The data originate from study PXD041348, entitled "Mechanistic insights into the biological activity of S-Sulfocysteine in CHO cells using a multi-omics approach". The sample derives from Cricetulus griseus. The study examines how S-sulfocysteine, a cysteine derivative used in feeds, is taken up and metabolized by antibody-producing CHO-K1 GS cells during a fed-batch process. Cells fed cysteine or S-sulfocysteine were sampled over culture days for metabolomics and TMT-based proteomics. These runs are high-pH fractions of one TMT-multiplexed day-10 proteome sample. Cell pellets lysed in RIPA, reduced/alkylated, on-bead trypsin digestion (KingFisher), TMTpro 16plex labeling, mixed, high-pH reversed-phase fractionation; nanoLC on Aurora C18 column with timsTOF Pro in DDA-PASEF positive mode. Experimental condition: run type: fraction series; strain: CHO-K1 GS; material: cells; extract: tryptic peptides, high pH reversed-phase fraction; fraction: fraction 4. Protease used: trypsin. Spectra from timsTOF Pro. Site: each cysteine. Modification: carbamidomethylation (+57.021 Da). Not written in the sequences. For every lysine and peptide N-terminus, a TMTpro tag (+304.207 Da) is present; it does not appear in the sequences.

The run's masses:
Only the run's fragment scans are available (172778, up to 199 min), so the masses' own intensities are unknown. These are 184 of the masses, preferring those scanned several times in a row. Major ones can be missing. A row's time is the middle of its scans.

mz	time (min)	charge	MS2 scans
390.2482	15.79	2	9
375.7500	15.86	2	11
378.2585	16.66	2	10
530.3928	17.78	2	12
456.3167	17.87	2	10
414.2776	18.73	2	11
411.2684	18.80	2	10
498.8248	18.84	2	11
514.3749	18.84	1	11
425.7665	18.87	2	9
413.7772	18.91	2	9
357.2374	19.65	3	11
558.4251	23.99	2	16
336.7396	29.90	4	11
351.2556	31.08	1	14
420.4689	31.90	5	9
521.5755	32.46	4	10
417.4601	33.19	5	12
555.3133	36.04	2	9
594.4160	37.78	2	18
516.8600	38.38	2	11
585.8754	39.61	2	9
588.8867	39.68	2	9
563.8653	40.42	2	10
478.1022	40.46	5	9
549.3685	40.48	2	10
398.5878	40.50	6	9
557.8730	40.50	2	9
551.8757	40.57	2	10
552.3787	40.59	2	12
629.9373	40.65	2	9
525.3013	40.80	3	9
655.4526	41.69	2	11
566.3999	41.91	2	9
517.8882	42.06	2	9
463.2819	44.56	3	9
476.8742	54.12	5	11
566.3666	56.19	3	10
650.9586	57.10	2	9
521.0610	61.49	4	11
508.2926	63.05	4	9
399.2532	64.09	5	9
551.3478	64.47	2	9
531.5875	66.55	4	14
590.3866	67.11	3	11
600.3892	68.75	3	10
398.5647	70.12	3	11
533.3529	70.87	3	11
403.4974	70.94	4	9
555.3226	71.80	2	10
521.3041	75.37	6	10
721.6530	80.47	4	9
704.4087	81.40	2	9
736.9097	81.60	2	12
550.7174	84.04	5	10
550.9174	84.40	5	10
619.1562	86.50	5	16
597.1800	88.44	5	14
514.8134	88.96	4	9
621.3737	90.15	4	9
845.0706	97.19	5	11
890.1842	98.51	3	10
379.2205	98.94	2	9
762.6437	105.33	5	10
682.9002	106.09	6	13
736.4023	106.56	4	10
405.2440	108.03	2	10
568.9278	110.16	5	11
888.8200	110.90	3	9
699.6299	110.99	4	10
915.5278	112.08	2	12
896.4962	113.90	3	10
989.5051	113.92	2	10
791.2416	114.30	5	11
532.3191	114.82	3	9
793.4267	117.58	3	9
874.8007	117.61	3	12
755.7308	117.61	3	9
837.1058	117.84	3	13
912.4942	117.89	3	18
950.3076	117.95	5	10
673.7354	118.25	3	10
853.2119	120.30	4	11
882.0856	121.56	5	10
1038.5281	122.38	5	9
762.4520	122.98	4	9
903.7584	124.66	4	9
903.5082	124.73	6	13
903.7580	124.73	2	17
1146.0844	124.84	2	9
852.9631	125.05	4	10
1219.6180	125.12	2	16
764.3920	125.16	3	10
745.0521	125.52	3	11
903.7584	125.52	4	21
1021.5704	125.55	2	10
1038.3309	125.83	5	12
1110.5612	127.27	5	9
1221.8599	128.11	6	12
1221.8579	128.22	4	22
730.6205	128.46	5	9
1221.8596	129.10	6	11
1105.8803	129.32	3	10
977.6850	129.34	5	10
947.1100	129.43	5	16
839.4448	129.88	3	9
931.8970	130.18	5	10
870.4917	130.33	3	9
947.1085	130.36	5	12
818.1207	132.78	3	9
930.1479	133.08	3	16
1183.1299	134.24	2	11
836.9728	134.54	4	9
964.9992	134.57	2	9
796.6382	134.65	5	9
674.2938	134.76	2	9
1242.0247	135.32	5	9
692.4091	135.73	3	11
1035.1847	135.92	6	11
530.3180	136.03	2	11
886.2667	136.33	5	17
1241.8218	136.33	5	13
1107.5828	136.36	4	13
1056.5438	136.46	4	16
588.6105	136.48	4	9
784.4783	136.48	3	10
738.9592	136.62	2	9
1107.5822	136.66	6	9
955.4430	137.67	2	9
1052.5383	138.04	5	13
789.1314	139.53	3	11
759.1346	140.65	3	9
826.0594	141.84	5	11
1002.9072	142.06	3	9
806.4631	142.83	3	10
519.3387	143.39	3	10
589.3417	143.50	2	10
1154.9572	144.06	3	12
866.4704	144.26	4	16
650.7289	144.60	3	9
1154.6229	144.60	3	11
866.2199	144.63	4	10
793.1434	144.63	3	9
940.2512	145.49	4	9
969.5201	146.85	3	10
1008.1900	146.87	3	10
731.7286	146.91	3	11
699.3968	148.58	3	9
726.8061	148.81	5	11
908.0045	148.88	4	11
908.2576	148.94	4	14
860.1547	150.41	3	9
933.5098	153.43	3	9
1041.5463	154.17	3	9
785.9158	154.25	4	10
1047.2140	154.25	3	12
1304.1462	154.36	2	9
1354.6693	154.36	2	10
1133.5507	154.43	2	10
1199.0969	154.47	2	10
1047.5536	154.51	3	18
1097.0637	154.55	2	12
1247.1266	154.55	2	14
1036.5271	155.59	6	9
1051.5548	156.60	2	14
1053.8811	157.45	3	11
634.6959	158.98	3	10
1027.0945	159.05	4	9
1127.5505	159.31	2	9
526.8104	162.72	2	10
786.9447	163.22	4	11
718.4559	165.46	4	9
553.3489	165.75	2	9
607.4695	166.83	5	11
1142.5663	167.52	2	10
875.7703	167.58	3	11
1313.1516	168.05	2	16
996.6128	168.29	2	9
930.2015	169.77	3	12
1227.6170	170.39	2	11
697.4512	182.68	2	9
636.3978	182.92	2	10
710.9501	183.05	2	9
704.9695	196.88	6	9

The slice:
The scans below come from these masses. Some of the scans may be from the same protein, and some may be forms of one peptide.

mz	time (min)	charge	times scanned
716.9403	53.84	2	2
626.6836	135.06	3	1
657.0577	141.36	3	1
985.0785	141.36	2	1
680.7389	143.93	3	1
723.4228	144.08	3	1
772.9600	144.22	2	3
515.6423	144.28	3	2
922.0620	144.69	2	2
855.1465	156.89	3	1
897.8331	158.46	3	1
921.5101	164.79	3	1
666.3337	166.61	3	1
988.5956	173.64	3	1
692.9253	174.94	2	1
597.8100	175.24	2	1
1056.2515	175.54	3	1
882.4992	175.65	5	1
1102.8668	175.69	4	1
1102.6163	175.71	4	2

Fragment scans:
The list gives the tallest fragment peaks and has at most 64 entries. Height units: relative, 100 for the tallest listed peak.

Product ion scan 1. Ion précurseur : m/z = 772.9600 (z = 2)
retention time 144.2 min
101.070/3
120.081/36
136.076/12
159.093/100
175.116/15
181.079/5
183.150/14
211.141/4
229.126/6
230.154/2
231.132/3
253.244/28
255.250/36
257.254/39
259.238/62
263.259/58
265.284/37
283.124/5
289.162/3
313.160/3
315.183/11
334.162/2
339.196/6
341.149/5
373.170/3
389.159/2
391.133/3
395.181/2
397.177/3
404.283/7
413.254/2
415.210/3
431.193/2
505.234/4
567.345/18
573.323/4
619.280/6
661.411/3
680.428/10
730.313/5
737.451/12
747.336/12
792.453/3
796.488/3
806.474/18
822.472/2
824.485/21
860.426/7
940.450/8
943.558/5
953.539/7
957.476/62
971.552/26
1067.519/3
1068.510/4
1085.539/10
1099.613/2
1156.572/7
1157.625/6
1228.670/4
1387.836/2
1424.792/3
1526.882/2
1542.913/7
Call: QDLCLLPLIR (possible)
Annotation:
101.070/3 imm Q
120.081/36 n/a
136.076/12 n/a
159.093/100 n/a
175.116/15 y_1
181.079/5 n/a
183.150/14 n/a
211.141/4 n/a
229.126/6 n/a
230.154/2 n/a
231.132/3 n/a
253.244/28 n/a
255.250/36 n/a
257.254/39 n/a
259.238/62 n/a
263.259/58 n/a
265.284/37 n/a
283.124/5 n/a
289.162/3 n/a
313.160/3 n/a
315.183/11 n/a
334.162/2 n/a
339.196/6 n/a
341.149/5 n/a
373.170/3 n/a
389.159/2 n/a
391.133/3 n/a
395.181/2 n/a
397.177/3 n/a
404.283/7 n/a
413.254/2 n/a
415.210/3 n/a
431.193/2 n/a
505.234/4 n/a
567.345/18 n/a
573.323/4 n/a
619.280/6 n/a
661.411/3 n/a
680.428/10 n/a
730.313/5 n/a
737.451/12 n/a
747.336/12 n/a
792.453/3 n/a
796.488/3 n/a
806.474/18 n/a
822.472/2 n/a
824.485/21 n/a
860.426/7 n/a
940.450/8 n/a
943.558/5 n/a
953.539/7 n/a
957.476/62 n/a
971.552/26 n/a
1067.519/3 n/a
1068.510/4 n/a
1085.539/10 n/a
1099.613/2 n/a
1156.572/7 n/a
1157.625/6 n/a
1228.670/4 n/a
1387.836/2 n/a
1424.792/3 n/a
1526.882/2 n/a
1542.913/7 n/a
Looks chimeric with: VYIGSFWAQPLQNTDNR/3 at m/z 771.74, with y_2 289.162, y_4 505.234, b_2 567.345, y_5 619.280, b_3 680.428, b_4 737.451, y_6 747.336, b_5 824.485, y_7 860.426, y_8 957.476, b_6 971.552, y_9 1085.539, y_10 1156.572, b_7 1157.625, b_8 1228.670

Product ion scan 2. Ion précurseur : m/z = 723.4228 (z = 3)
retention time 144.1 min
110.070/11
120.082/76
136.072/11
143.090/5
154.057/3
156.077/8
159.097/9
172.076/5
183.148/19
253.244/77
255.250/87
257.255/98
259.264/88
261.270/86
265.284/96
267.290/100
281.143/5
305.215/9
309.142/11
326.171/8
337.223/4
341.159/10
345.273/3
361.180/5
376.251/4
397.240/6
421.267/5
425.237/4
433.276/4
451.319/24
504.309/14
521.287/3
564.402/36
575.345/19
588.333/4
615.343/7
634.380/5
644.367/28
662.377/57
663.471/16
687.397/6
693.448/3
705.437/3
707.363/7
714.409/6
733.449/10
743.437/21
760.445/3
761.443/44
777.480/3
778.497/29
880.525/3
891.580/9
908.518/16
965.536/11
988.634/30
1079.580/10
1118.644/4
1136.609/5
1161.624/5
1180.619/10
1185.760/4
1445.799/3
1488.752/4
Call: AGAASVFGNTPLDVIK (confident)
Annotation:
110.070/11 n/a
120.082/76 imm F
136.072/11 n/a
143.090/5 n/a
154.057/3 n/a
156.077/8 n/a
159.097/9 n/a
172.076/5 n/a
183.148/19 n/a
253.244/77 n/a
255.250/87 n/a
257.255/98 n/a
259.264/88 n/a
261.270/86 n/a
265.284/96 n/a
267.290/100 n/a
281.143/5 n/a
305.215/9 whole tag
309.142/11 n/a
326.171/8 internal PLD
337.223/4 n/a
341.159/10 n/a
345.273/3 n/a
361.180/5 n/a
376.251/4 b_1
397.240/6 n/a
421.267/5 n/a
425.237/4 internal PLDV
433.276/4 b_2
451.319/24 y_1
504.309/14 b_3
521.287/3 n/a
564.402/36 y_2
575.345/19 b_4
588.333/4 n/a
615.343/7 n/a
634.380/5 a_5
644.367/28 b_5-H2O
662.377/57 b_5
663.471/16 y_3
687.397/6 n/a
693.448/3 n/a
705.437/3 n/a
707.363/7 n/a
714.409/6 n/a
733.449/10 a_6
743.437/21 b_6-H2O
760.445/3 n/a
761.443/44 b_6
777.480/3 n/a
778.497/29 y_4
880.525/3 a_7
891.580/9 y_5
908.518/16 b_7
965.536/11 b_8
988.634/30 y_6
1079.580/10 b_9
1118.644/4 n/a
1136.609/5 n/a
1161.624/5 n/a
1180.619/10 b_10
1185.760/4 n/a
1445.799/3 n/a
1488.752/4 b_13-NH3

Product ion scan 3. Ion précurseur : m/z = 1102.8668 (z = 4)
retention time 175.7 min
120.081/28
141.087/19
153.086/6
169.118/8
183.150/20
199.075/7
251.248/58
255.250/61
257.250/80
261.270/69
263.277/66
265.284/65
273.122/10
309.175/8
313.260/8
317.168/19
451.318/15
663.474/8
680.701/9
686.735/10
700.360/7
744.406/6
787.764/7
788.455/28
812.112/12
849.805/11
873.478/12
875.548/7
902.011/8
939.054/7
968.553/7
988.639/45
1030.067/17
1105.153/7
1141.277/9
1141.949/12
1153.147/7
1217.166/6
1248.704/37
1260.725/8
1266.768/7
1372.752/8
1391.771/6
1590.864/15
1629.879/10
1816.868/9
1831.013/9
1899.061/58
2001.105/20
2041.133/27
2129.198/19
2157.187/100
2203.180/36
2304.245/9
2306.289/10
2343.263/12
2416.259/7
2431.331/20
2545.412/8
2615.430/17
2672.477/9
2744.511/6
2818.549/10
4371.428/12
Compared with scan 2, the neutral mass is about 2240.19 Da heavier. Shared peaks include scan 2's y_1, y_3 and y_6. Shifted by that mass: that scan's b_3 to 2744.511 (b_22 here).
Call: GENPNKPMNPLVTGVFGAIAGAASVFGNTPLDVIK (probable)
Annotation:
120.081/28 imm F
141.087/19 n/a
153.086/6 n/a
169.118/8 n/a
183.150/20 n/a
199.075/7 n/a
251.248/58 n/a
255.250/61 n/a
257.250/80 n/a
261.270/69 n/a
263.277/66 n/a
265.284/65 n/a
273.122/10 n/a
309.175/8 n/a
313.260/8 n/a
317.168/19 n/a
451.318/15 y_1
663.474/8 y_3
680.701/9 n/a
686.735/10 n/a
700.360/7 n/a
744.406/6 n/a
787.764/7 n/a
788.455/28 y_12-H2O++
812.112/12 n/a
849.805/11 n/a
873.478/12 n/a
875.548/7 n/a
902.011/8 n/a
939.054/7 n/a
968.553/7 n/a
988.639/45 y_6
1030.067/17 n/a
1105.153/7 n/a
1141.277/9 n/a
1141.949/12 n/a
1153.147/7 n/a
1217.166/6 n/a
1248.704/37 b_6
1260.725/8 y_9
1266.768/7 n/a
1372.752/8 b_22++
1391.771/6 n/a
1590.864/15 b_9
1629.879/10 n/a
1816.868/9 n/a
1831.013/9 n/a
1899.061/58 n/a
2001.105/20 b_13
2041.133/27 b_14-NH3
2129.198/19 a_15
2157.187/100 b_15
2203.180/36 n/a
2304.245/9 b_16
2306.289/10 n/a
2343.263/12 b_17-H2O
2416.259/7 n/a
2431.331/20 n/a
2545.412/8 b_19
2615.430/17 n/a
2672.477/9 n/a
2744.511/6 b_22
2818.549/10 y_26
4371.428/12 n/a

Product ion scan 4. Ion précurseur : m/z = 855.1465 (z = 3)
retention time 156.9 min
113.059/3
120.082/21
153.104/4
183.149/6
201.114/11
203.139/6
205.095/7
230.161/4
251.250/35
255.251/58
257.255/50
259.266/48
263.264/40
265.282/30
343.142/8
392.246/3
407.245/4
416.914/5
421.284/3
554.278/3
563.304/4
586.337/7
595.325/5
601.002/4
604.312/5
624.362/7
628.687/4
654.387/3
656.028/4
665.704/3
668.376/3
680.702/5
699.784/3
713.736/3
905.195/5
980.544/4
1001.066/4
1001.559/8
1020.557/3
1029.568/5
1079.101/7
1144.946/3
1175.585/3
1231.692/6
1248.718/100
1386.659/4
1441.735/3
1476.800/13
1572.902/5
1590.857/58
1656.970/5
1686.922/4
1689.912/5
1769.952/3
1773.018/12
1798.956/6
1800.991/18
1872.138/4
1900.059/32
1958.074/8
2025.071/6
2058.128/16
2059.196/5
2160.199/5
Call: GENPNKPMNPLVTGVFGAI (confident)
Annotation:
113.059/3 n/a
120.082/21 imm F
153.104/4 n/a
183.149/6 n/a
201.114/11 n/a
203.139/6 y_2
205.095/7 n/a
230.161/4 n/a
251.250/35 n/a
255.251/58 n/a
257.255/50 n/a
259.266/48 n/a
263.264/40 n/a
265.282/30 n/a
343.142/8 internal PMN
392.246/3 n/a
407.245/4 n/a
416.914/5 n/a
421.284/3 n/a
554.278/3 n/a
563.304/4 n/a
586.337/7 n/a
595.325/5 n/a
601.002/4 n/a
604.312/5 n/a
624.362/7 n/a
628.687/4 n/a
654.387/3 n/a
656.028/4 n/a
665.704/3 n/a
668.376/3 n/a
680.702/5 n/a
699.784/3 n/a
713.736/3 n/a
905.195/5 n/a
980.544/4 n/a
1001.066/4 b_13++
1001.559/8 b_13++ isotope
1020.557/3 b_14-H2O++
1029.568/5 b_14++
1079.101/7 b_15++
1144.946/3 n/a
1175.585/3 n/a
1231.692/6 b_6-NH3
1248.718/100 b_6
1386.659/4 n/a
1441.735/3 n/a
1476.800/13 b_8
1572.902/5 n/a
1590.857/58 b_9
1656.970/5 n/a
1686.922/4 n/a
1689.912/5 n/a
1769.952/3 n/a
1773.018/12 n/a
1798.956/6 n/a
1800.991/18 b_11
1872.138/4 n/a
1900.059/32 b_12
1958.074/8 n/a
2025.071/6 n/a
2058.128/16 b_14
2059.196/5 n/a
2160.199/5 n/a

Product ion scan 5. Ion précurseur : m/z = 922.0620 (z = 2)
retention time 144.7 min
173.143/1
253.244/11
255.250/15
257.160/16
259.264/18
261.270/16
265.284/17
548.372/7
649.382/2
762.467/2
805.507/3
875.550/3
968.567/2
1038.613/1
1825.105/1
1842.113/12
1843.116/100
Call: GLSSLLYGSIPK (probable)
Annotation:
173.143/1 n/a
253.244/11 n/a
255.250/15 n/a
257.160/16 n/a
259.264/18 n/a
261.270/16 n/a
265.284/17 n/a
548.372/7 y_2
649.382/2 b_4
762.467/2 b_5
805.507/3 y_5
875.550/3 b_6
968.567/2 y_6
1038.613/1 b_7
1825.105/1 n/a
1842.113/12 n/a
1843.116/100 parent

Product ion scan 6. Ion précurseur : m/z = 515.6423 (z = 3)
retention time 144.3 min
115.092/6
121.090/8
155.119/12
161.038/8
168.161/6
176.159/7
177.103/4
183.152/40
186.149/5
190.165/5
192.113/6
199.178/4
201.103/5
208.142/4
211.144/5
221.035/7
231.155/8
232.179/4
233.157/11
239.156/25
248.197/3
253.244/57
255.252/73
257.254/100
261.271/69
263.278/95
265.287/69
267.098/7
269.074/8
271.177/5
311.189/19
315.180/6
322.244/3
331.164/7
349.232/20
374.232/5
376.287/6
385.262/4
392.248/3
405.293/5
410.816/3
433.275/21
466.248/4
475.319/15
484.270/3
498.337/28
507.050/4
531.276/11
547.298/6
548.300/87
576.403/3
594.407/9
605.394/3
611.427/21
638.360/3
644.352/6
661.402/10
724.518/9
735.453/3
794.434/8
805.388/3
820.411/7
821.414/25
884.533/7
Call: QDLCLLPLIR (confident)
Annotation:
115.092/6 n/a
121.090/8 n/a
155.119/12 n/a
161.038/8 n/a
168.161/6 n/a
176.159/7 n/a
177.103/4 n/a
183.152/40 n/a
186.149/5 n/a
190.165/5 n/a
192.113/6 n/a
199.178/4 n/a
201.103/5 n/a
208.142/4 n/a
211.144/5 n/a
221.035/7 n/a
231.155/8 n/a
232.179/4 n/a
233.157/11 n/a
239.156/25 n/a
248.197/3 n/a
253.244/57 n/a
255.252/73 n/a
257.254/100 n/a
261.271/69 n/a
263.278/95 n/a
265.287/69 n/a
267.098/7 n/a
269.074/8 n/a
271.177/5 y_2-NH3
311.189/19 n/a
315.180/6 n/a
322.244/3 n/a
331.164/7 n/a
349.232/20 n/a
374.232/5 n/a
376.287/6 n/a
385.262/4 n/a
392.248/3 n/a
405.293/5 n/a
410.816/3 n/a
433.275/21 b_1
466.248/4 n/a
475.319/15 n/a
484.270/3 n/a
498.337/28 y_4
507.050/4 n/a
531.276/11 b_2-NH3
547.298/6 n/a
548.300/87 b_2
576.403/3 n/a
594.407/9 y_5-NH3
605.394/3 n/a
611.427/21 y_5
638.360/3 n/a
644.352/6 b_3-NH3
661.402/10 n/a
724.518/9 y_6
735.453/3 n/a
794.434/8 n/a
805.388/3 n/a
820.411/7 n/a
821.414/25 b_4
884.533/7 y_7

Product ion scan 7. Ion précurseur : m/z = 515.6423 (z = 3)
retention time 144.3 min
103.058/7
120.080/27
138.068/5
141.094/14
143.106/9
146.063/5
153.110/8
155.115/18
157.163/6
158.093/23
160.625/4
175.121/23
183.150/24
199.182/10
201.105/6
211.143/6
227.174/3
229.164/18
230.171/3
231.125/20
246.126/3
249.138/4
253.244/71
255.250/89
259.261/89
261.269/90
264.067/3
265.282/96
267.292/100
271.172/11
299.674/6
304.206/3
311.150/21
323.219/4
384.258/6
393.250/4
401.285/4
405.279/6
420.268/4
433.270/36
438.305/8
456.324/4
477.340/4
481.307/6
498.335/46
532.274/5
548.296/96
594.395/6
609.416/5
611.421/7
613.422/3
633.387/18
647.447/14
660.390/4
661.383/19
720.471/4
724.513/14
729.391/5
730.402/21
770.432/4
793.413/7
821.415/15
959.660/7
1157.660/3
Same precursor as scan 6 and at about the same time. Shared peaks include scan 6's b_1, b_2, b_4, y_4, y_5 and y_6.
Call: QDLCLLPLIR (confident)
Annotation:
103.058/7 n/a
120.080/27 n/a
138.068/5 n/a
141.094/14 n/a
143.106/9 n/a
146.063/5 n/a
153.110/8 n/a
155.115/18 n/a
157.163/6 n/a
158.093/23 y_1-NH3
160.625/4 n/a
175.121/23 y_1
183.150/24 n/a
199.182/10 n/a
201.105/6 n/a
211.143/6 n/a
227.174/3 n/a
229.164/18 n/a
230.171/3 n/a
231.125/20 n/a
246.126/3 n/a
249.138/4 n/a
253.244/71 n/a
255.250/89 n/a
259.261/89 n/a
261.269/90 n/a
264.067/3 n/a
265.282/96 n/a
267.292/100 n/a
271.172/11 y_2-NH3
299.674/6 n/a
304.206/3 n/a
311.150/21 n/a
323.219/4 n/a
384.258/6 y_3-NH3
393.250/4 n/a
401.285/4 y_3
405.279/6 a_1
420.268/4 n/a
433.270/36 b_1
438.305/8 n/a
456.324/4 n/a
477.340/4 n/a
481.307/6 y_4-NH3
498.335/46 y_4
532.274/5 n/a
548.296/96 b_2
594.395/6 y_5-NH3
609.416/5 n/a
611.421/7 y_5
613.422/3 n/a
633.387/18 a_3
647.447/14 n/a
660.390/4 n/a
661.383/19 b_3
720.471/4 n/a
724.513/14 y_6
729.391/5 n/a
730.402/21 n/a
770.432/4 n/a
793.413/7 a_4
821.415/15 b_4
959.660/7 n/a
1157.660/3 n/a

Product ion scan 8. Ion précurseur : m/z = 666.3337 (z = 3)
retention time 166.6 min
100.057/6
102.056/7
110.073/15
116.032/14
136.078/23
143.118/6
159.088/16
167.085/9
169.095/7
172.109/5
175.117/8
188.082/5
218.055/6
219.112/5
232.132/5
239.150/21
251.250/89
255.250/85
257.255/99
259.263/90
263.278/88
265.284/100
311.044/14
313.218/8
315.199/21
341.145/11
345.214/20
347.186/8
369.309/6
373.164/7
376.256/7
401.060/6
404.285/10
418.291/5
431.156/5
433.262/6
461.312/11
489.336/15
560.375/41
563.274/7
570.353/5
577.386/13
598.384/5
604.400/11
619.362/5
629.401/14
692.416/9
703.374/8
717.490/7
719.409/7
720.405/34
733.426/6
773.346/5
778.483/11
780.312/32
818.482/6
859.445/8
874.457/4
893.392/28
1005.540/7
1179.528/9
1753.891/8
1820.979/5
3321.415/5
Call: ALACVADVLGCMAEGR (probable)
Annotation:
100.057/6 n/a
102.056/7 imm E
110.073/15 n/a
116.032/14 n/a
136.078/23 n/a
143.118/6 n/a
159.088/16 n/a
167.085/9 n/a
169.095/7 n/a
172.109/5 n/a
175.117/8 y_1
188.082/5 n/a
218.055/6 n/a
219.112/5 n/a
232.132/5 n/a
239.150/21 n/a
251.250/89 n/a
255.250/85 n/a
257.255/99 n/a
259.263/90 n/a
263.278/88 n/a
265.284/100 n/a
311.044/14 n/a
313.218/8 n/a
315.199/21 n/a
341.145/11 n/a
345.214/20 n/a
347.186/8 n/a
369.309/6 n/a
373.164/7 n/a
376.256/7 b_1
401.060/6 n/a
404.285/10 n/a
418.291/5 n/a
431.156/5 n/a
433.262/6 n/a
461.312/11 n/a
489.336/15 b_2
560.375/41 b_3
563.274/7 n/a
570.353/5 n/a
577.386/13 n/a
598.384/5 n/a
604.400/11 n/a
619.362/5 n/a
629.401/14 n/a
692.416/9 n/a
703.374/8 n/a
717.490/7 n/a
719.409/7 n/a
720.405/34 b_4
733.426/6 n/a
773.346/5 n/a
778.483/11 n/a
780.312/32 y_7
818.482/6 n/a
859.445/8 n/a
874.457/4 n/a
893.392/28 y_8
1005.540/7 b_7
1179.528/9 n/a
1753.891/8 n/a
1820.979/5 n/a
3321.415/5 n/a

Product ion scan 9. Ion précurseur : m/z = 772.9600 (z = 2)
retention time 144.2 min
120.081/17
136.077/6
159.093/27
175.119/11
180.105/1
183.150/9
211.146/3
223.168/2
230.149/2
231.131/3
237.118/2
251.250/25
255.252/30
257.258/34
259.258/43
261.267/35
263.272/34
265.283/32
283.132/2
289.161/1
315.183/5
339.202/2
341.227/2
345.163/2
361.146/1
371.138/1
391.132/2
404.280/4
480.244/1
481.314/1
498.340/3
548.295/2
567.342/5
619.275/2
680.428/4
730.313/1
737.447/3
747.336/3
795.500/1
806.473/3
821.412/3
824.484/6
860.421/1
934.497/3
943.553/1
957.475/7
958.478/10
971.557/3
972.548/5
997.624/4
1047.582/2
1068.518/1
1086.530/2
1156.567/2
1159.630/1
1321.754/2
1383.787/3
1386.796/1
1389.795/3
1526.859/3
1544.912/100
The same neutral mass as scan 6, at another charge and at about the same time. Recurring here: scan 6's b_2, b_4 and y_4.
Call: QDLCLLPLIR (probable)
Annotation:
120.081/17 n/a
136.077/6 n/a
159.093/27 n/a
175.119/11 y_1
180.105/1 n/a
183.150/9 n/a
211.146/3 n/a
223.168/2 n/a
230.149/2 n/a
231.131/3 n/a
237.118/2 n/a
251.250/25 n/a
255.252/30 n/a
257.258/34 n/a
259.258/43 n/a
261.267/35 n/a
263.272/34 n/a
265.283/32 n/a
283.132/2 n/a
289.161/1 n/a
315.183/5 n/a
339.202/2 n/a
341.227/2 n/a
345.163/2 n/a
361.146/1 n/a
371.138/1 n/a
391.132/2 n/a
404.280/4 n/a
480.244/1 n/a
481.314/1 y_4-NH3
498.340/3 y_4
548.295/2 b_2
567.342/5 n/a
619.275/2 n/a
680.428/4 n/a
730.313/1 n/a
737.447/3 n/a
747.336/3 n/a
795.500/1 n/a
806.473/3 n/a
821.412/3 b_4
824.484/6 n/a
860.421/1 n/a
934.497/3 b_5
943.553/1 n/a
957.475/7 n/a
958.478/10 n/a
971.557/3 n/a
972.548/5 n/a
997.624/4 y_8
1047.582/2 b_6
1068.518/1 n/a
1086.530/2 n/a
1156.567/2 n/a
1159.630/1 n/a
1321.754/2 n/a
1383.787/3 n/a
1386.796/1 n/a
1389.795/3 n/a
1526.859/3 n/a
1544.912/100 parent
Looks chimeric with: VYIGSFWAQPLQNTDNR/3 at m/z 771.74, with y_2 289.161, b_2 567.342, y_5 619.275, b_3 680.428, b_4 737.447, y_6 747.336, b_5 824.484, y_7 860.421, y_8 957.475, b_6 971.557, y_10 1156.567

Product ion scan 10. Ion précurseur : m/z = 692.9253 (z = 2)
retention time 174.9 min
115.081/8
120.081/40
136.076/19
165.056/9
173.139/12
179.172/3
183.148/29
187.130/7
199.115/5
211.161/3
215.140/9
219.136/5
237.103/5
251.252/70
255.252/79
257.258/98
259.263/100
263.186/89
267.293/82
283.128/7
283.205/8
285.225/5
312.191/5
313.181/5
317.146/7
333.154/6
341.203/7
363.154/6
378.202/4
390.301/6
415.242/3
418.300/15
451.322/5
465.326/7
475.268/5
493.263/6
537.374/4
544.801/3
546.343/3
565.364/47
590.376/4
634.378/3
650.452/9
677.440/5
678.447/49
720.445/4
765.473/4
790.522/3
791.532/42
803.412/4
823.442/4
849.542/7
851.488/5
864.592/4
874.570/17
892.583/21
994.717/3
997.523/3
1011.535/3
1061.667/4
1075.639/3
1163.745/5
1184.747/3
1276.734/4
Call: LFILTPLTY (confident)
Annotation:
115.081/8 n/a
120.081/40 imm F
136.076/19 imm Y
165.056/9 n/a
173.139/12 n/a
179.172/3 n/a
183.148/29 n/a
187.130/7 n/a
199.115/5 n/a
211.161/3 n/a
215.140/9 n/a
219.136/5 n/a
237.103/5 n/a
251.252/70 n/a
255.252/79 n/a
257.258/98 n/a
259.263/100 n/a
263.186/89 n/a
267.293/82 n/a
283.128/7 y_2
283.205/8 n/a
285.225/5 n/a
312.191/5 internal LTP
313.181/5 n/a
317.146/7 n/a
333.154/6 n/a
341.203/7 n/a
363.154/6 n/a
378.202/4 y_3-H2O
390.301/6 a_1
415.242/3 n/a
418.300/15 b_1
451.322/5 n/a
465.326/7 n/a
475.268/5 n/a
493.263/6 y_4
537.374/4 a_2
544.801/3 n/a
546.343/3 n/a
565.364/47 b_2
590.376/4 n/a
634.378/3 n/a
650.452/9 a_3
677.440/5 n/a
678.447/49 b_3
720.445/4 n/a
765.473/4 n/a
790.522/3 n/a
791.532/42 b_4
803.412/4 n/a
823.442/4 n/a
849.542/7 n/a
851.488/5 n/a
864.592/4 n/a
874.570/17 b_5-H2O
892.583/21 b_5
994.717/3 n/a
997.523/3 n/a
1011.535/3 n/a
1061.667/4 n/a
1075.639/3 n/a
1163.745/5 n/a
1184.747/3 n/a
1276.734/4 n/a

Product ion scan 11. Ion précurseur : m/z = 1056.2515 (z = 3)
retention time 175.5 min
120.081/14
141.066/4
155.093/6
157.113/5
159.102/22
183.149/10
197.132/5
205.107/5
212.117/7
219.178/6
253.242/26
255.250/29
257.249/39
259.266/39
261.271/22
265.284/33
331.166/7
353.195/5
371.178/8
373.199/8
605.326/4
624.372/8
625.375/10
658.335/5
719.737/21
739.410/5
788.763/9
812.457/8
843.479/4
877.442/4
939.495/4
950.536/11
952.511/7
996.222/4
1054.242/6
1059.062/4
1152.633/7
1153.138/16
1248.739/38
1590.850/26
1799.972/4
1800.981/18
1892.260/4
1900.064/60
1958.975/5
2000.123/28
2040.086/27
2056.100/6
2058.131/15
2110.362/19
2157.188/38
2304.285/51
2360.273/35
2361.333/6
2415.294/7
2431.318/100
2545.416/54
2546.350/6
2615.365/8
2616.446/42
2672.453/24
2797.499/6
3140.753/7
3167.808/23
Relative to scan 4, the neutral mass is about 603.32 Da heavier. Shared peaks include scan 4's b_6, b_9, b_11, b_12 and b_14.
Call: GENPNKPMNPLVTGVFGAIAGAASVF (possible)
Annotation:
120.081/14 imm F
141.066/4 n/a
155.093/6 n/a
157.113/5 n/a
159.102/22 n/a
183.149/10 n/a
197.132/5 n/a
205.107/5 n/a
212.117/7 n/a
219.178/6 n/a
253.242/26 n/a
255.250/29 n/a
257.249/39 n/a
259.266/39 n/a
261.271/22 n/a
265.284/33 n/a
331.166/7 n/a
353.195/5 n/a
371.178/8 n/a
373.199/8 n/a
605.326/4 b_3
624.372/8 n/a
625.375/10 n/a
658.335/5 n/a
719.737/21 n/a
739.410/5 n/a
788.763/9 n/a
812.457/8 n/a
843.479/4 n/a
877.442/4 n/a
939.495/4 n/a
950.536/11 b_12++
952.511/7 n/a
996.222/4 n/a
1054.242/6 n/a
1059.062/4 n/a
1152.633/7 b_16++
1153.138/16 b_16++ isotope
1248.739/38 b_6
1590.850/26 b_9
1799.972/4 n/a
1800.981/18 b_11
1892.260/4 n/a
1900.064/60 b_12
1958.975/5 n/a
2000.123/28 n/a
2040.086/27 b_14-H2O
2056.100/6 n/a
2058.131/15 b_14
2110.362/19 n/a
2157.188/38 b_15
2304.285/51 b_16
2360.273/35 n/a
2361.333/6 b_17
2415.294/7 b_18-NH3
2431.318/100 n/a
2545.416/54 b_19
2546.350/6 n/a
2615.365/8 n/a
2616.446/42 b_20
2672.453/24 n/a
2797.499/6 b_23-H2O
3140.753/7 n/a
3167.808/23 n/a

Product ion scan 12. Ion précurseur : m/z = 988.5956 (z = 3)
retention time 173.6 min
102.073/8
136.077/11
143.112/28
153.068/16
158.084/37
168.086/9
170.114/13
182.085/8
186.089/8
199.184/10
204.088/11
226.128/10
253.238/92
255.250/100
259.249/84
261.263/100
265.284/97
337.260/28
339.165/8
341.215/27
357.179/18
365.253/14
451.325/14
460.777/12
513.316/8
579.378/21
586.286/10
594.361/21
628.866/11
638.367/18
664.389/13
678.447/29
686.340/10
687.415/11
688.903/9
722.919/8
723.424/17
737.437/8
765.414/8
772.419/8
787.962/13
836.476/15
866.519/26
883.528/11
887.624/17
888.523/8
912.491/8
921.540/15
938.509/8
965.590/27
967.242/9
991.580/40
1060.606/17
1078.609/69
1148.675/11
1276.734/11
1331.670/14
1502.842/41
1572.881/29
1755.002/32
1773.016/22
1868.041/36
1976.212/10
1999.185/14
Call: ALSGTSVASPVVAGAVTLLVSTVQK (probable)
Annotation:
102.073/8 n/a
136.077/11 n/a
143.112/28 n/a
153.068/16 n/a
158.084/37 n/a
168.086/9 n/a
170.114/13 n/a
182.085/8 n/a
186.089/8 n/a
199.184/10 n/a
204.088/11 n/a
226.128/10 n/a
253.238/92 n/a
255.250/100 n/a
259.249/84 n/a
261.263/100 n/a
265.284/97 n/a
337.260/28 n/a
339.165/8 n/a
341.215/27 n/a
357.179/18 n/a
365.253/14 n/a
451.325/14 y_1
460.777/12 n/a
513.316/8 n/a
579.378/21 y_2
586.286/10 n/a
594.361/21 n/a
628.866/11 n/a
638.367/18 n/a
664.389/13 n/a
678.447/29 y_3
686.340/10 n/a
687.415/11 n/a
688.903/9 n/a
722.919/8 n/a
723.424/17 n/a
737.437/8 n/a
765.414/8 n/a
772.419/8 n/a
787.962/13 n/a
836.476/15 n/a
866.519/26 y_5
883.528/11 n/a
887.624/17 n/a
888.523/8 n/a
912.491/8 n/a
921.540/15 n/a
938.509/8 n/a
965.590/27 y_6
967.242/9 n/a
991.580/40 b_8
1060.606/17 b_9-H2O
1078.609/69 b_9
1148.675/11 n/a
1276.734/11 n/a
1331.670/14 n/a
1502.842/41 n/a
1572.881/29 b_15
1755.002/32 b_17-H2O
1773.016/22 b_17
1868.041/36 n/a
1976.212/10 n/a
1999.185/14 b_19

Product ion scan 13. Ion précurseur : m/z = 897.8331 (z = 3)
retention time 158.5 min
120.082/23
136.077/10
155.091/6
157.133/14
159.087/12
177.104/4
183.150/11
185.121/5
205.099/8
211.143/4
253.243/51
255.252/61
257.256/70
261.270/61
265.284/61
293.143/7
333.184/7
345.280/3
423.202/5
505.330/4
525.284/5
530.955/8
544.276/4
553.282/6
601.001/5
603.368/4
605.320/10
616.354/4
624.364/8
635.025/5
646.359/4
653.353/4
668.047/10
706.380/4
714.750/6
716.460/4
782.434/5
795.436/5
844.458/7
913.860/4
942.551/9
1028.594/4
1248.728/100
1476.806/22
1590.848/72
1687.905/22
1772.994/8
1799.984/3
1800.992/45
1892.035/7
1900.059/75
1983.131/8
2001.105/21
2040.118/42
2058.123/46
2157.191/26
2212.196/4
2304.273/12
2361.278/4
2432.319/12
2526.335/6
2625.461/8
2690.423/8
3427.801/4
Relative to scan 4, the neutral mass is about 128.06 Da heavier. Shared peaks include that scan's b_6, b_8, b_9, b_11, b_12 and b_14.
Call: GENPNKPMNPLVTGVFGAIAG (confident)
Annotation:
120.082/23 imm F
136.077/10 n/a
155.091/6 n/a
157.133/14 n/a
159.087/12 n/a
177.104/4 n/a
183.150/11 internal PL-CO
185.121/5 n/a
205.099/8 n/a
211.143/4 internal PL
253.243/51 n/a
255.252/61 n/a
257.256/70 n/a
261.270/61 n/a
265.284/61 n/a
293.143/7 n/a
333.184/7 n/a
345.280/3 n/a
423.202/5 n/a
505.330/4 n/a
525.284/5 n/a
530.955/8 n/a
544.276/4 n/a
553.282/6 internal PMNPL
601.001/5 n/a
603.368/4 n/a
605.320/10 b_3
616.354/4 b_6-NH3++
624.364/8 n/a
635.025/5 n/a
646.359/4 n/a
653.353/4 n/a
668.047/10 n/a
706.380/4 n/a
714.750/6 n/a
716.460/4 n/a
782.434/5 n/a
795.436/5 n/a
844.458/7 b_10++
913.860/4 n/a
942.551/9 n/a
1028.594/4 n/a
1248.728/100 b_6
1476.806/22 b_8
1590.848/72 b_9
1687.905/22 b_10
1772.994/8 a_11
1799.984/3 n/a
1800.992/45 b_11
1892.035/7 n/a
1900.059/75 b_12
1983.131/8 n/a
2001.105/21 b_13
2040.118/42 b_14-H2O
2058.123/46 b_14
2157.191/26 b_15
2212.196/4 n/a
2304.273/12 b_16
2361.278/4 b_17
2432.319/12 b_18
2526.335/6 n/a
2625.461/8 n/a
2690.423/8 n/a
3427.801/4 n/a

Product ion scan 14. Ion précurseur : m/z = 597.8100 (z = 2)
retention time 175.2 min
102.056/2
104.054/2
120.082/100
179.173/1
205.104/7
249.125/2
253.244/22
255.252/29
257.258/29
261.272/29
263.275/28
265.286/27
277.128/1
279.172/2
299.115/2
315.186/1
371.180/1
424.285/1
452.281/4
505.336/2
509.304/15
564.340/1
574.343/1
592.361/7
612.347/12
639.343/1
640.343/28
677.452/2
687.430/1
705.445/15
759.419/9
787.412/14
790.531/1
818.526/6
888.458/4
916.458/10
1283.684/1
Call: FGMFEFL (probable)
Annotation:
102.056/2 imm E
104.054/2 imm M
120.082/100 imm F
179.173/1 n/a
205.104/7 n/a
249.125/2 n/a
253.244/22 n/a
255.252/29 n/a
257.258/29 n/a
261.272/29 n/a
263.275/28 n/a
265.286/27 n/a
277.128/1 n/a
279.172/2 y_2
299.115/2 n/a
315.186/1 n/a
371.180/1 n/a
424.285/1 a_1
452.281/4 b_1
505.336/2 n/a
509.304/15 b_2
564.340/1 n/a
574.343/1 n/a
592.361/7 n/a
612.347/12 a_3
639.343/1 n/a
640.343/28 b_3
677.452/2 n/a
687.430/1 n/a
705.445/15 n/a
759.419/9 a_4
787.412/14 b_4
790.531/1 n/a
818.526/6 n/a
888.458/4 a_5
916.458/10 b_5
1283.684/1 n/a

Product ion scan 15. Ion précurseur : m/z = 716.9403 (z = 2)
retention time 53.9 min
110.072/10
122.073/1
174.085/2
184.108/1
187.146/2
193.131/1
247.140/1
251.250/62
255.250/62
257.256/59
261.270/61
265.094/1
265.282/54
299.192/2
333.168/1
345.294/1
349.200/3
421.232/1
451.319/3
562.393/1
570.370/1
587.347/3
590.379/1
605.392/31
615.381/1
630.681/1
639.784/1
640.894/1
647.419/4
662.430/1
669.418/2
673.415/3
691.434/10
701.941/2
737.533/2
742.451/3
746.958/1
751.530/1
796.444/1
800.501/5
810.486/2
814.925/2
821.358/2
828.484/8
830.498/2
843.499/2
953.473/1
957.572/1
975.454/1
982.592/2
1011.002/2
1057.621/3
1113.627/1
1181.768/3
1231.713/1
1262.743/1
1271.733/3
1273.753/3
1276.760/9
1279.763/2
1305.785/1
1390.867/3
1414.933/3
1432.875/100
Call: ATLTHPGK (probable)
Annotation:
110.072/10 imm H
122.073/1 n/a
174.085/2 n/a
184.108/1 n/a
187.146/2 n/a
193.131/1 n/a
247.140/1 n/a
251.250/62 n/a
255.250/62 n/a
257.256/59 n/a
261.270/61 n/a
265.094/1 n/a
265.282/54 n/a
299.192/2 n/a
333.168/1 n/a
345.294/1 n/a
349.200/3 n/a
421.232/1 n/a
451.319/3 y_1
562.393/1 a_3
570.370/1 n/a
587.347/3 n/a
590.379/1 b_3
605.392/31 y_3
615.381/1 n/a
630.681/1 n/a
639.784/1 n/a
640.894/1 n/a
647.419/4 n/a
662.430/1 n/a
669.418/2 n/a
673.415/3 b_4-H2O
691.434/10 b_4
701.941/2 n/a
737.533/2 n/a
742.451/3 y_4
746.958/1 n/a
751.530/1 n/a
796.444/1 n/a
800.501/5 n/a
810.486/2 b_5-H2O
814.925/2 n/a
821.358/2 n/a
828.484/8 b_5
830.498/2 n/a
843.499/2 y_5
953.473/1 n/a
957.572/1 n/a
975.454/1 n/a
982.592/2 n/a
1011.002/2 n/a
1057.621/3 y_7
1113.627/1 n/a
1181.768/3 n/a
1231.713/1 n/a
1262.743/1 n/a
1271.733/3 n/a
1273.753/3 n/a
1276.760/9 n/a
1279.763/2 n/a
1305.785/1 n/a
1390.867/3 n/a
1414.933/3 n/a
1432.875/100 parent

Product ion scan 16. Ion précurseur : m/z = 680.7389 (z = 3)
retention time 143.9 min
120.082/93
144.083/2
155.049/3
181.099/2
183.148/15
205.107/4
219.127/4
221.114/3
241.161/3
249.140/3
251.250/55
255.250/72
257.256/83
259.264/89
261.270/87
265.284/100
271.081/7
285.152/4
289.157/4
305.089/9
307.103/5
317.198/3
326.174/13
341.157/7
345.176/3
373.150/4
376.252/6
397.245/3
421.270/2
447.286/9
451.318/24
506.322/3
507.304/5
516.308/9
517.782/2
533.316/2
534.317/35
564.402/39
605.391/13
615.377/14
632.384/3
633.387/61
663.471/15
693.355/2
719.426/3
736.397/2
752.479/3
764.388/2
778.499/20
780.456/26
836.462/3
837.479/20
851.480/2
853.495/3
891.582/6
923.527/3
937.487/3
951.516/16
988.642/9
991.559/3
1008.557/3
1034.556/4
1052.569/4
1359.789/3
Against scan 2, this peptide measures about 128.05 Da lighter. Recurring here: that scan's b_1, y_1, y_2, y_3, y_4, y_5 and y_6. Moved by the same mass: that scan's b_4 to 447.286 (b_2 here), b_5 to 534.317 (b_3 here), b_6 to 633.387 (b_4 here), b_7 to 780.456 (b_5 here), b_8 to 837.479 (b_6 here).
Call: AASVFGNTPLDVIK (confident)
Annotation:
120.082/93 imm F
144.083/2 n/a
155.049/3 n/a
181.099/2 n/a
183.148/15 n/a
205.107/4 n/a
219.127/4 n/a
221.114/3 n/a
241.161/3 n/a
249.140/3 n/a
251.250/55 n/a
255.250/72 n/a
257.256/83 n/a
259.264/89 n/a
261.270/87 n/a
265.284/100 n/a
271.081/7 n/a
285.152/4 n/a
289.157/4 n/a
305.089/9 n/a
307.103/5 n/a
317.198/3 n/a
326.174/13 n/a
341.157/7 n/a
345.176/3 n/a
373.150/4 n/a
376.252/6 b_1
397.245/3 n/a
421.270/2 n/a
447.286/9 b_2
451.318/24 y_1
506.322/3 a_3
507.304/5 n/a
516.308/9 b_3-H2O
517.782/2 n/a
533.316/2 n/a
534.317/35 b_3
564.402/39 y_2
605.391/13 a_4
615.377/14 b_4-H2O
632.384/3 n/a
633.387/61 b_4
663.471/15 y_3
693.355/2 n/a
719.426/3 n/a
736.397/2 n/a
752.479/3 n/a
764.388/2 n/a
778.499/20 y_4
780.456/26 b_5
836.462/3 n/a
837.479/20 b_6
851.480/2 n/a
853.495/3 n/a
891.582/6 y_5
923.527/3 a_7
937.487/3 n/a
951.516/16 b_7
988.642/9 y_6
991.559/3 n/a
1008.557/3 n/a
1034.556/4 b_8-H2O
1052.569/4 b_8
1359.789/3 n/a

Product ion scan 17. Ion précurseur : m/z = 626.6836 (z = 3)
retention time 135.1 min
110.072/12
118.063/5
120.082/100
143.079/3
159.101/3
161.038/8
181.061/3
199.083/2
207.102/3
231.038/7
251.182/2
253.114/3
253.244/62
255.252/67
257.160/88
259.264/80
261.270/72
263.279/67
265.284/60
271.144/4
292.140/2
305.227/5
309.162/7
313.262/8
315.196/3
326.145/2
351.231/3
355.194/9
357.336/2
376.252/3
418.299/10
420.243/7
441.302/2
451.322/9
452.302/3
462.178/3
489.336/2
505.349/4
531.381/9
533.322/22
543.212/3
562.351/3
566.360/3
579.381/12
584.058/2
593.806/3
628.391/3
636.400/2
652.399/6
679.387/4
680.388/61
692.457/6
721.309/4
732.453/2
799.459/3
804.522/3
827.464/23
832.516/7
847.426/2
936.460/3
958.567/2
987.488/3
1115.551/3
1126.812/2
Call: DLFFCQALQK (confident)
Annotation:
110.072/12 n/a
118.063/5 n/a
120.082/100 imm F
143.079/3 n/a
159.101/3 n/a
161.038/8 n/a
181.061/3 n/a
199.083/2 n/a
207.102/3 n/a
231.038/7 n/a
251.182/2 n/a
253.114/3 n/a
253.244/62 n/a
255.252/67 n/a
257.160/88 n/a
259.264/80 n/a
261.270/72 n/a
263.279/67 n/a
265.284/60 n/a
271.144/4 n/a
292.140/2 n/a
305.227/5 n/a
309.162/7 n/a
313.262/8 n/a
315.196/3 n/a
326.145/2 n/a
351.231/3 n/a
355.194/9 n/a
357.336/2 n/a
376.252/3 n/a
418.299/10 n/a
420.243/7 b_1
441.302/2 n/a
451.322/9 y_1
452.302/3 n/a
462.178/3 n/a
489.336/2 n/a
505.349/4 n/a
531.381/9 n/a
533.322/22 b_2
543.212/3 n/a
562.351/3 y_2-NH3
566.360/3 n/a
579.381/12 y_2
584.058/2 n/a
593.806/3 n/a
628.391/3 n/a
636.400/2 n/a
652.399/6 a_3
679.387/4 n/a
680.388/61 b_3
692.457/6 y_3
721.309/4 n/a
732.453/2 n/a
799.459/3 n/a
804.522/3 n/a
827.464/23 b_4
832.516/7 n/a
847.426/2 n/a
936.460/3 n/a
958.567/2 n/a
987.488/3 b_5
1115.551/3 b_6
1126.812/2 n/a

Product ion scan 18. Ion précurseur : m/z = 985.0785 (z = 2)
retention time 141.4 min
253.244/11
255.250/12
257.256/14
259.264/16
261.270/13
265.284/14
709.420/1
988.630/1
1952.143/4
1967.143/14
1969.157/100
Call: ASVFGNTPLDVIK (possible)
Annotation:
253.244/11 n/a
255.250/12 n/a
257.256/14 n/a
259.264/16 n/a
261.270/13 n/a
265.284/14 n/a
709.420/1 b_4
988.630/1 y_6
1952.143/4 n/a
1967.143/14 n/a
1969.157/100 parent

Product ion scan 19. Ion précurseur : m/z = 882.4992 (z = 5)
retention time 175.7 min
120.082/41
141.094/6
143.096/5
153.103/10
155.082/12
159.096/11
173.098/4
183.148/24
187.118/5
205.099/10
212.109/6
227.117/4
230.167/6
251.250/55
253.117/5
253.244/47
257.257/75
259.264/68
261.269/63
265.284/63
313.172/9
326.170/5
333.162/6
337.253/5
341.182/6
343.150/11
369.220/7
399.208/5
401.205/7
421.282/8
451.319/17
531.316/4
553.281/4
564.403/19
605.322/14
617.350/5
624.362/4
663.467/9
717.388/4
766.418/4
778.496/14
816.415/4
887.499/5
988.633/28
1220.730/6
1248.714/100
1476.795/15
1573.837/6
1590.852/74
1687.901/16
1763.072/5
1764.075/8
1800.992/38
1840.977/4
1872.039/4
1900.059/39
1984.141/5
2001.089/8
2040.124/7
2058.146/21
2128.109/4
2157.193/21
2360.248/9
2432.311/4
Same neutral mass as scan 3, at another charge and at about the same time. Shared peaks include scan 3's b_6, b_9, b_13, b_15, y_1, y_3 and y_6.
Call: GENPNKPMNPLVTGVFGAIAGAASVFGNTPLDVIK (confident)
Annotation:
120.082/41 imm F
141.094/6 n/a
143.096/5 n/a
153.103/10 n/a
155.082/12 n/a
159.096/11 n/a
173.098/4 n/a
183.148/24 n/a
187.118/5 n/a
205.099/10 n/a
212.109/6 n/a
227.117/4 n/a
230.167/6 n/a
251.250/55 n/a
253.117/5 n/a
253.244/47 n/a
257.257/75 n/a
259.264/68 n/a
261.269/63 n/a
265.284/63 n/a
313.172/9 n/a
326.170/5 internal PLD
333.162/6 n/a
337.253/5 n/a
341.182/6 n/a
343.150/11 n/a
369.220/7 n/a
399.208/5 n/a
401.205/7 n/a
421.282/8 n/a
451.319/17 y_1
531.316/4 n/a
553.281/4 internal PMNPL
564.403/19 y_2
605.322/14 b_3
617.350/5 n/a
624.362/4 n/a
663.467/9 y_3
717.388/4 n/a
766.418/4 n/a
778.496/14 y_4
816.415/4 b_5
887.499/5 n/a
988.633/28 y_6
1220.730/6 n/a
1248.714/100 b_6
1476.795/15 b_8
1573.837/6 b_9-NH3
1590.852/74 b_9
1687.901/16 b_10
1763.072/5 n/a
1764.075/8 n/a
1800.992/38 b_11
1840.977/4 n/a
1872.039/4 n/a
1900.059/39 b_12
1984.141/5 n/a
2001.089/8 b_13
2040.124/7 b_14-H2O
2058.146/21 b_14
2128.109/4 n/a
2157.193/21 b_15
2360.248/9 n/a
2432.311/4 b_18

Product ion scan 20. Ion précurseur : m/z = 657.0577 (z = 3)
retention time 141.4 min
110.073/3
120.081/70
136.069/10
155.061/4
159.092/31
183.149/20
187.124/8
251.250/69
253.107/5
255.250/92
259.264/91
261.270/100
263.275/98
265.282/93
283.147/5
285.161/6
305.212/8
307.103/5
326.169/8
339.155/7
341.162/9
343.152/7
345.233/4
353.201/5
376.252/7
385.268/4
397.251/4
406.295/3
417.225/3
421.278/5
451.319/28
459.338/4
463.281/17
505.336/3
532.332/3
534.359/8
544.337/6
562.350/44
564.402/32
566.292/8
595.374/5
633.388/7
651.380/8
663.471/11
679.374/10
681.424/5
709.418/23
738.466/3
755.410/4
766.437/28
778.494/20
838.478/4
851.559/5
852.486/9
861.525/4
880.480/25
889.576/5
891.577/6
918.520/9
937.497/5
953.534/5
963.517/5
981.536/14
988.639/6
Compared with scan 16, the neutral mass is about 71.04 Da lighter. Recurring here: that scan's b_1, y_1, y_2, y_3, y_4, y_5 and y_6. Shifted by that mass: scan 16's b_3 to 463.281 (b_2 here), b_4 to 562.350 (b_3 here), b_5 to 709.418 (b_4 here), b_6 to 766.437 (b_5 here), b_7 to 880.480 (b_6 here).
Call: ASVFGNTPLDVIK (confident)
Annotation:
110.073/3 n/a
120.081/70 imm F
136.069/10 n/a
155.061/4 n/a
159.092/31 n/a
183.149/20 n/a
187.124/8 n/a
251.250/69 n/a
253.107/5 n/a
255.250/92 n/a
259.264/91 n/a
261.270/100 n/a
263.275/98 n/a
265.282/93 n/a
283.147/5 n/a
285.161/6 n/a
305.212/8 whole tag
307.103/5 n/a
326.169/8 internal PLD
339.155/7 n/a
341.162/9 n/a
343.152/7 n/a
345.233/4 n/a
353.201/5 n/a
376.252/7 b_1
385.268/4 n/a
397.251/4 n/a
406.295/3 n/a
417.225/3 n/a
421.278/5 n/a
451.319/28 y_1
459.338/4 n/a
463.281/17 b_2
505.336/3 n/a
532.332/3 n/a
534.359/8 a_3
544.337/6 b_3-H2O
562.350/44 b_3
564.402/32 y_2
566.292/8 n/a
595.374/5 n/a
633.388/7 n/a
651.380/8 parent-NH3+++
663.471/11 y_3
679.374/10 n/a
681.424/5 a_4
709.418/23 b_4
738.466/3 n/a
755.410/4 n/a
766.437/28 b_5
778.494/20 y_4
838.478/4 n/a
851.559/5 n/a
852.486/9 a_6
861.525/4 n/a
880.480/25 b_6
889.576/5 n/a
891.577/6 y_5
918.520/9 n/a
937.497/5 n/a
953.534/5 a_7
963.517/5 b_7-H2O
981.536/14 b_7
988.639/6 y_6

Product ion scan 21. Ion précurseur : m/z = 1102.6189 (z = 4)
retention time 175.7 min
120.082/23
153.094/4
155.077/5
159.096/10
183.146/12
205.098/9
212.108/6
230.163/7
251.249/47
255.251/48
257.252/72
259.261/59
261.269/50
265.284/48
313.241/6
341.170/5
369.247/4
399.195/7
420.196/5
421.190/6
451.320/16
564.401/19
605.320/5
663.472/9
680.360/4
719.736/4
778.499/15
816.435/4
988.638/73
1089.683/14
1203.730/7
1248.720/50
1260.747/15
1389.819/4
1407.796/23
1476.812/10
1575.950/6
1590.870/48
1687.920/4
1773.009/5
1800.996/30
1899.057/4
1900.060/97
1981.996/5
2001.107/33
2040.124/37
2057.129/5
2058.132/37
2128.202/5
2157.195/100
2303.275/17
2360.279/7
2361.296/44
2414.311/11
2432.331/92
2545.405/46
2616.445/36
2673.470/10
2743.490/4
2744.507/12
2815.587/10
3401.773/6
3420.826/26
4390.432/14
Call: GENPNKPM[+15.9949]N[-17.0265]PLVTGVFGAIAGAASVFGNTPLDVIK (unlikely)
Annotation:
120.082/23 imm F
153.094/4 n/a
155.077/5 n/a
159.096/10 n/a
183.146/12 n/a
205.098/9 n/a
212.108/6 n/a
230.163/7 n/a
251.249/47 n/a
255.251/48 n/a
257.252/72 n/a
259.261/59 n/a
261.269/50 n/a
265.284/48 n/a
313.241/6 n/a
341.170/5 n/a
369.247/4 n/a
399.195/7 n/a
420.196/5 n/a
421.190/6 n/a
451.320/16 y_1
564.401/19 y_2
605.320/5 b_3
663.472/9 y_3
680.360/4 n/a
719.736/4 n/a
778.499/15 y_4
816.435/4 n/a
988.638/73 y_6
1089.683/14 y_7
1203.730/7 y_8
1248.720/50 b_6
1260.747/15 y_9
1389.819/4 y_10-H2O
1407.796/23 y_10
1476.812/10 n/a
1575.950/6 n/a
1590.870/48 n/a
1687.920/4 n/a
1773.009/5 n/a
1800.996/30 n/a
1899.057/4 b_12
1900.060/97 n/a
1981.996/5 n/a
2001.107/33 n/a
2040.124/37 n/a
2057.129/5 b_14
2058.132/37 n/a
2128.202/5 n/a
2157.195/100 n/a
2303.275/17 n/a
2360.279/7 b_17
2361.296/44 n/a
2414.311/11 n/a
2432.331/92 n/a
2545.405/46 n/a
2616.445/36 n/a
2673.470/10 n/a
2743.490/4 b_22
2744.507/12 b_22 isotope
2815.587/10 n/a
3401.773/6 b_29-H2O
3420.826/26 n/a
4390.432/14 n/a

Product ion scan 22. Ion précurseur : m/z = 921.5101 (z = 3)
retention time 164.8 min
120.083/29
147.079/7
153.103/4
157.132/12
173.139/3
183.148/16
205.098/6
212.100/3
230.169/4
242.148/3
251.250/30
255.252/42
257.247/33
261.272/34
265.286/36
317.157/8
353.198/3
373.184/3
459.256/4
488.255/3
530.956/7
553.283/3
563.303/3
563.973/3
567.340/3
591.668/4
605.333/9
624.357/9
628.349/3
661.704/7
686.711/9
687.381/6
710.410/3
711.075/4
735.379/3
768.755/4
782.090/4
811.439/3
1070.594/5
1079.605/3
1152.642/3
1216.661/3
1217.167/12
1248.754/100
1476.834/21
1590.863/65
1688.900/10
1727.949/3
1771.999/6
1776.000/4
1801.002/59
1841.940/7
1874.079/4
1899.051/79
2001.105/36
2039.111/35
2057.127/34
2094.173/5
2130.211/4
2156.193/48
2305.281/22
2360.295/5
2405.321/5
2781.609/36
Against scan 13, the neutral mass is about 71.03 Da heavier. Shared peaks include that scan's b_3, b_8, b_9, b_11 and b_13.
Call: GENPNKPMNPLVTGVFGAIAGA (likely)
Annotation:
120.083/29 imm F
147.079/7 y_2
153.103/4 n/a
157.132/12 n/a
173.139/3 n/a
183.148/16 n/a
205.098/6 n/a
212.100/3 n/a
230.169/4 n/a
242.148/3 n/a
251.250/30 n/a
255.252/42 n/a
257.247/33 n/a
261.272/34 n/a
265.286/36 n/a
317.157/8 n/a
353.198/3 n/a
373.184/3 n/a
459.256/4 y_6
488.255/3 n/a
530.956/7 n/a
553.283/3 internal PMNPL
563.303/3 n/a
563.973/3 n/a
567.340/3 n/a
591.668/4 n/a
605.333/9 b_3
624.357/9 n/a
628.349/3 n/a
661.704/7 n/a
686.711/9 n/a
687.381/6 n/a
710.410/3 n/a
711.075/4 n/a
735.379/3 n/a
768.755/4 n/a
782.090/4 n/a
811.439/3 n/a
1070.594/5 b_15-NH3++
1079.605/3 y_19++
1152.642/3 b_16++
1216.661/3 b_18++
1217.167/12 n/a
1248.754/100 n/a
1476.834/21 b_8
1590.863/65 b_9
1688.900/10 n/a
1727.949/3 n/a
1771.999/6 n/a
1776.000/4 n/a
1801.002/59 b_11
1841.940/7 n/a
1874.079/4 n/a
1899.051/79 n/a
2001.105/36 b_13
2039.111/35 n/a
2057.127/34 n/a
2094.173/5 n/a
2130.211/4 n/a
2156.193/48 n/a
2305.281/22 n/a
2360.295/5 n/a
2405.321/5 n/a
2781.609/36 n/a

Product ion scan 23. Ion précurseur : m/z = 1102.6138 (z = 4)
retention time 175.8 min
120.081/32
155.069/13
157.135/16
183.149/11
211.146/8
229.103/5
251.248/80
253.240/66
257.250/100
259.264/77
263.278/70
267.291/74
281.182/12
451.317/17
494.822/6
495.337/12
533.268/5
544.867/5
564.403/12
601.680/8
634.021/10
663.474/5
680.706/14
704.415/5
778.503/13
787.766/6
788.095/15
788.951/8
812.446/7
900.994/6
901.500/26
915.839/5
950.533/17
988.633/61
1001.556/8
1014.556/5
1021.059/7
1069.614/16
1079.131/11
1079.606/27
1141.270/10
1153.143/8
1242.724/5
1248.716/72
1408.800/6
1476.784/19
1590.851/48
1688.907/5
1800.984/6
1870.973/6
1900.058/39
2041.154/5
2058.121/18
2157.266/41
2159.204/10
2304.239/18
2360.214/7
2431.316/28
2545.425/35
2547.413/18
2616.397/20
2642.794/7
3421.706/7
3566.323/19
Call: GENPNKPM[+15.9949]N[-17.0265]PLVTGVFGAIAGAASVFGNTPLDVIK (unlikely) / GENPNKPM[+15.9949]NPLVTGVFGAIAGAASVFGN[-17.0265]TPLDVIK (unlikely)
The fragments leave the site open.
Annotation (top candidate):
120.081/32 imm F
155.069/13 n/a
157.135/16 n/a
183.149/11 n/a
211.146/8 n/a
229.103/5 n/a
251.248/80 n/a
253.240/66 n/a
257.250/100 n/a
259.264/77 n/a
263.278/70 n/a
267.291/74 n/a
281.182/12 n/a
451.317/17 y_1
494.822/6 y_6++
495.337/12 n/a
533.268/5 n/a
544.867/5 n/a
564.403/12 y_2
601.680/8 n/a
634.021/10 n/a
663.474/5 y_3
680.706/14 n/a
704.415/5 y_10++
778.503/13 y_4
787.766/6 n/a
788.095/15 n/a
788.951/8 y_12-NH3++
812.446/7 n/a
900.994/6 n/a
901.500/26 n/a
915.839/5 n/a
950.533/17 n/a
988.633/61 y_6
1001.556/8 n/a
1014.556/5 n/a
1021.059/7 n/a
1069.614/16 n/a
1079.131/11 n/a
1079.606/27 n/a
1141.270/10 n/a
1153.143/8 n/a
1242.724/5 y_9-H2O
1248.716/72 b_6
1408.800/6 n/a
1476.784/19 n/a
1590.851/48 n/a
1688.907/5 n/a
1800.984/6 n/a
1870.973/6 n/a
1900.058/39 n/a
2041.154/5 n/a
2058.121/18 n/a
2157.266/41 n/a
2159.204/10 n/a
2304.239/18 n/a
2360.214/7 b_17
2431.316/28 b_18
2545.425/35 n/a
2547.413/18 n/a
2616.397/20 n/a
2642.794/7 n/a
3421.706/7 n/a
3566.323/19 n/a

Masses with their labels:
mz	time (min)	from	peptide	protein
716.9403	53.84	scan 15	ATLTHPGK	Slc25a1
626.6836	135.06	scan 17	DLFFCQALQK	Fcsk
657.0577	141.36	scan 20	ASVFGNTPLDVIK	Slc25a1
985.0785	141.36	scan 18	ASVFGNTPLDVIK (uncertain)	Slc25a1, if the peptide is right
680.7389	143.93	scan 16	AASVFGNTPLDVIK	Slc25a1
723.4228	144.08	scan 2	AGAASVFGNTPLDVIK	Slc25a1
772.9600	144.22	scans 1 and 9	QDLCLLPLIR	Fcsk
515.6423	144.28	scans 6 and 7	QDLCLLPLIR	Fcsk
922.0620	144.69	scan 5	GLSSLLYGSIPK	Slc25a1
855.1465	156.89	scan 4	GENPNKPMNPLVTGVFGAI	Slc25a1
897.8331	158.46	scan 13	GENPNKPMNPLVTGVFGAIAG	Slc25a1
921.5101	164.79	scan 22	GENPNKPMNPLVTGVFGAIAGA (uncertain)	Slc25a1, if the peptide is right
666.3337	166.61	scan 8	ALACVADVLGCMAEGR	Fcsk
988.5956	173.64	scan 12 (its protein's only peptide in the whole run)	ALSGTSVASPVVAGAVTLLVSTVQK	MBTPS1 (rests on one peptide)
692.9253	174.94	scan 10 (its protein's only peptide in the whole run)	LFILTPLTY	Mon1a (rests on one peptide)
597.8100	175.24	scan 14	FGMFEFL	Slc25a1
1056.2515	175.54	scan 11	GENPNKPMNPLVTGVFGAIAGAASVF (uncertain)	Slc25a1, if the peptide is right
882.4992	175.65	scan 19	GENPNKPMNPLVTGVFGAIAGAASVFGNTPLDVIK	Slc25a1
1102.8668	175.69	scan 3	GENPNKPMNPLVTGVFGAIAGAASVFGNTPLDVIK	Slc25a1
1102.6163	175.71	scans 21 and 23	GENPNKPM[+15.9949]N[-17.0265]PLVTGVFGAIAGAASVFGNTPLDVIK (only a guess)	Slc25a1, if the peptide is right

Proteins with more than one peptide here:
- Scans 2, 3, 4, 5, 13, 14, 15, 16, 19 and 20: 9 peptides of Tricarboxylate transport protein, mitochondrial (Slc25a1, A0A8C2N1N5). These scans cover residues 20-27, 86-97, 102-108 and 211-245 of its 311 residues. Scans 11, 18, 21, 22 and 23 may belong here too.
- Scans 6, 7, 8, 9 and 17: 3 peptides of L-fucose kinase (Fcsk, A0A8C2QQ86). These scans cover residues 548-557, 566-575 and 606-621 of its 1090 residues. Scan 1 may belong here too.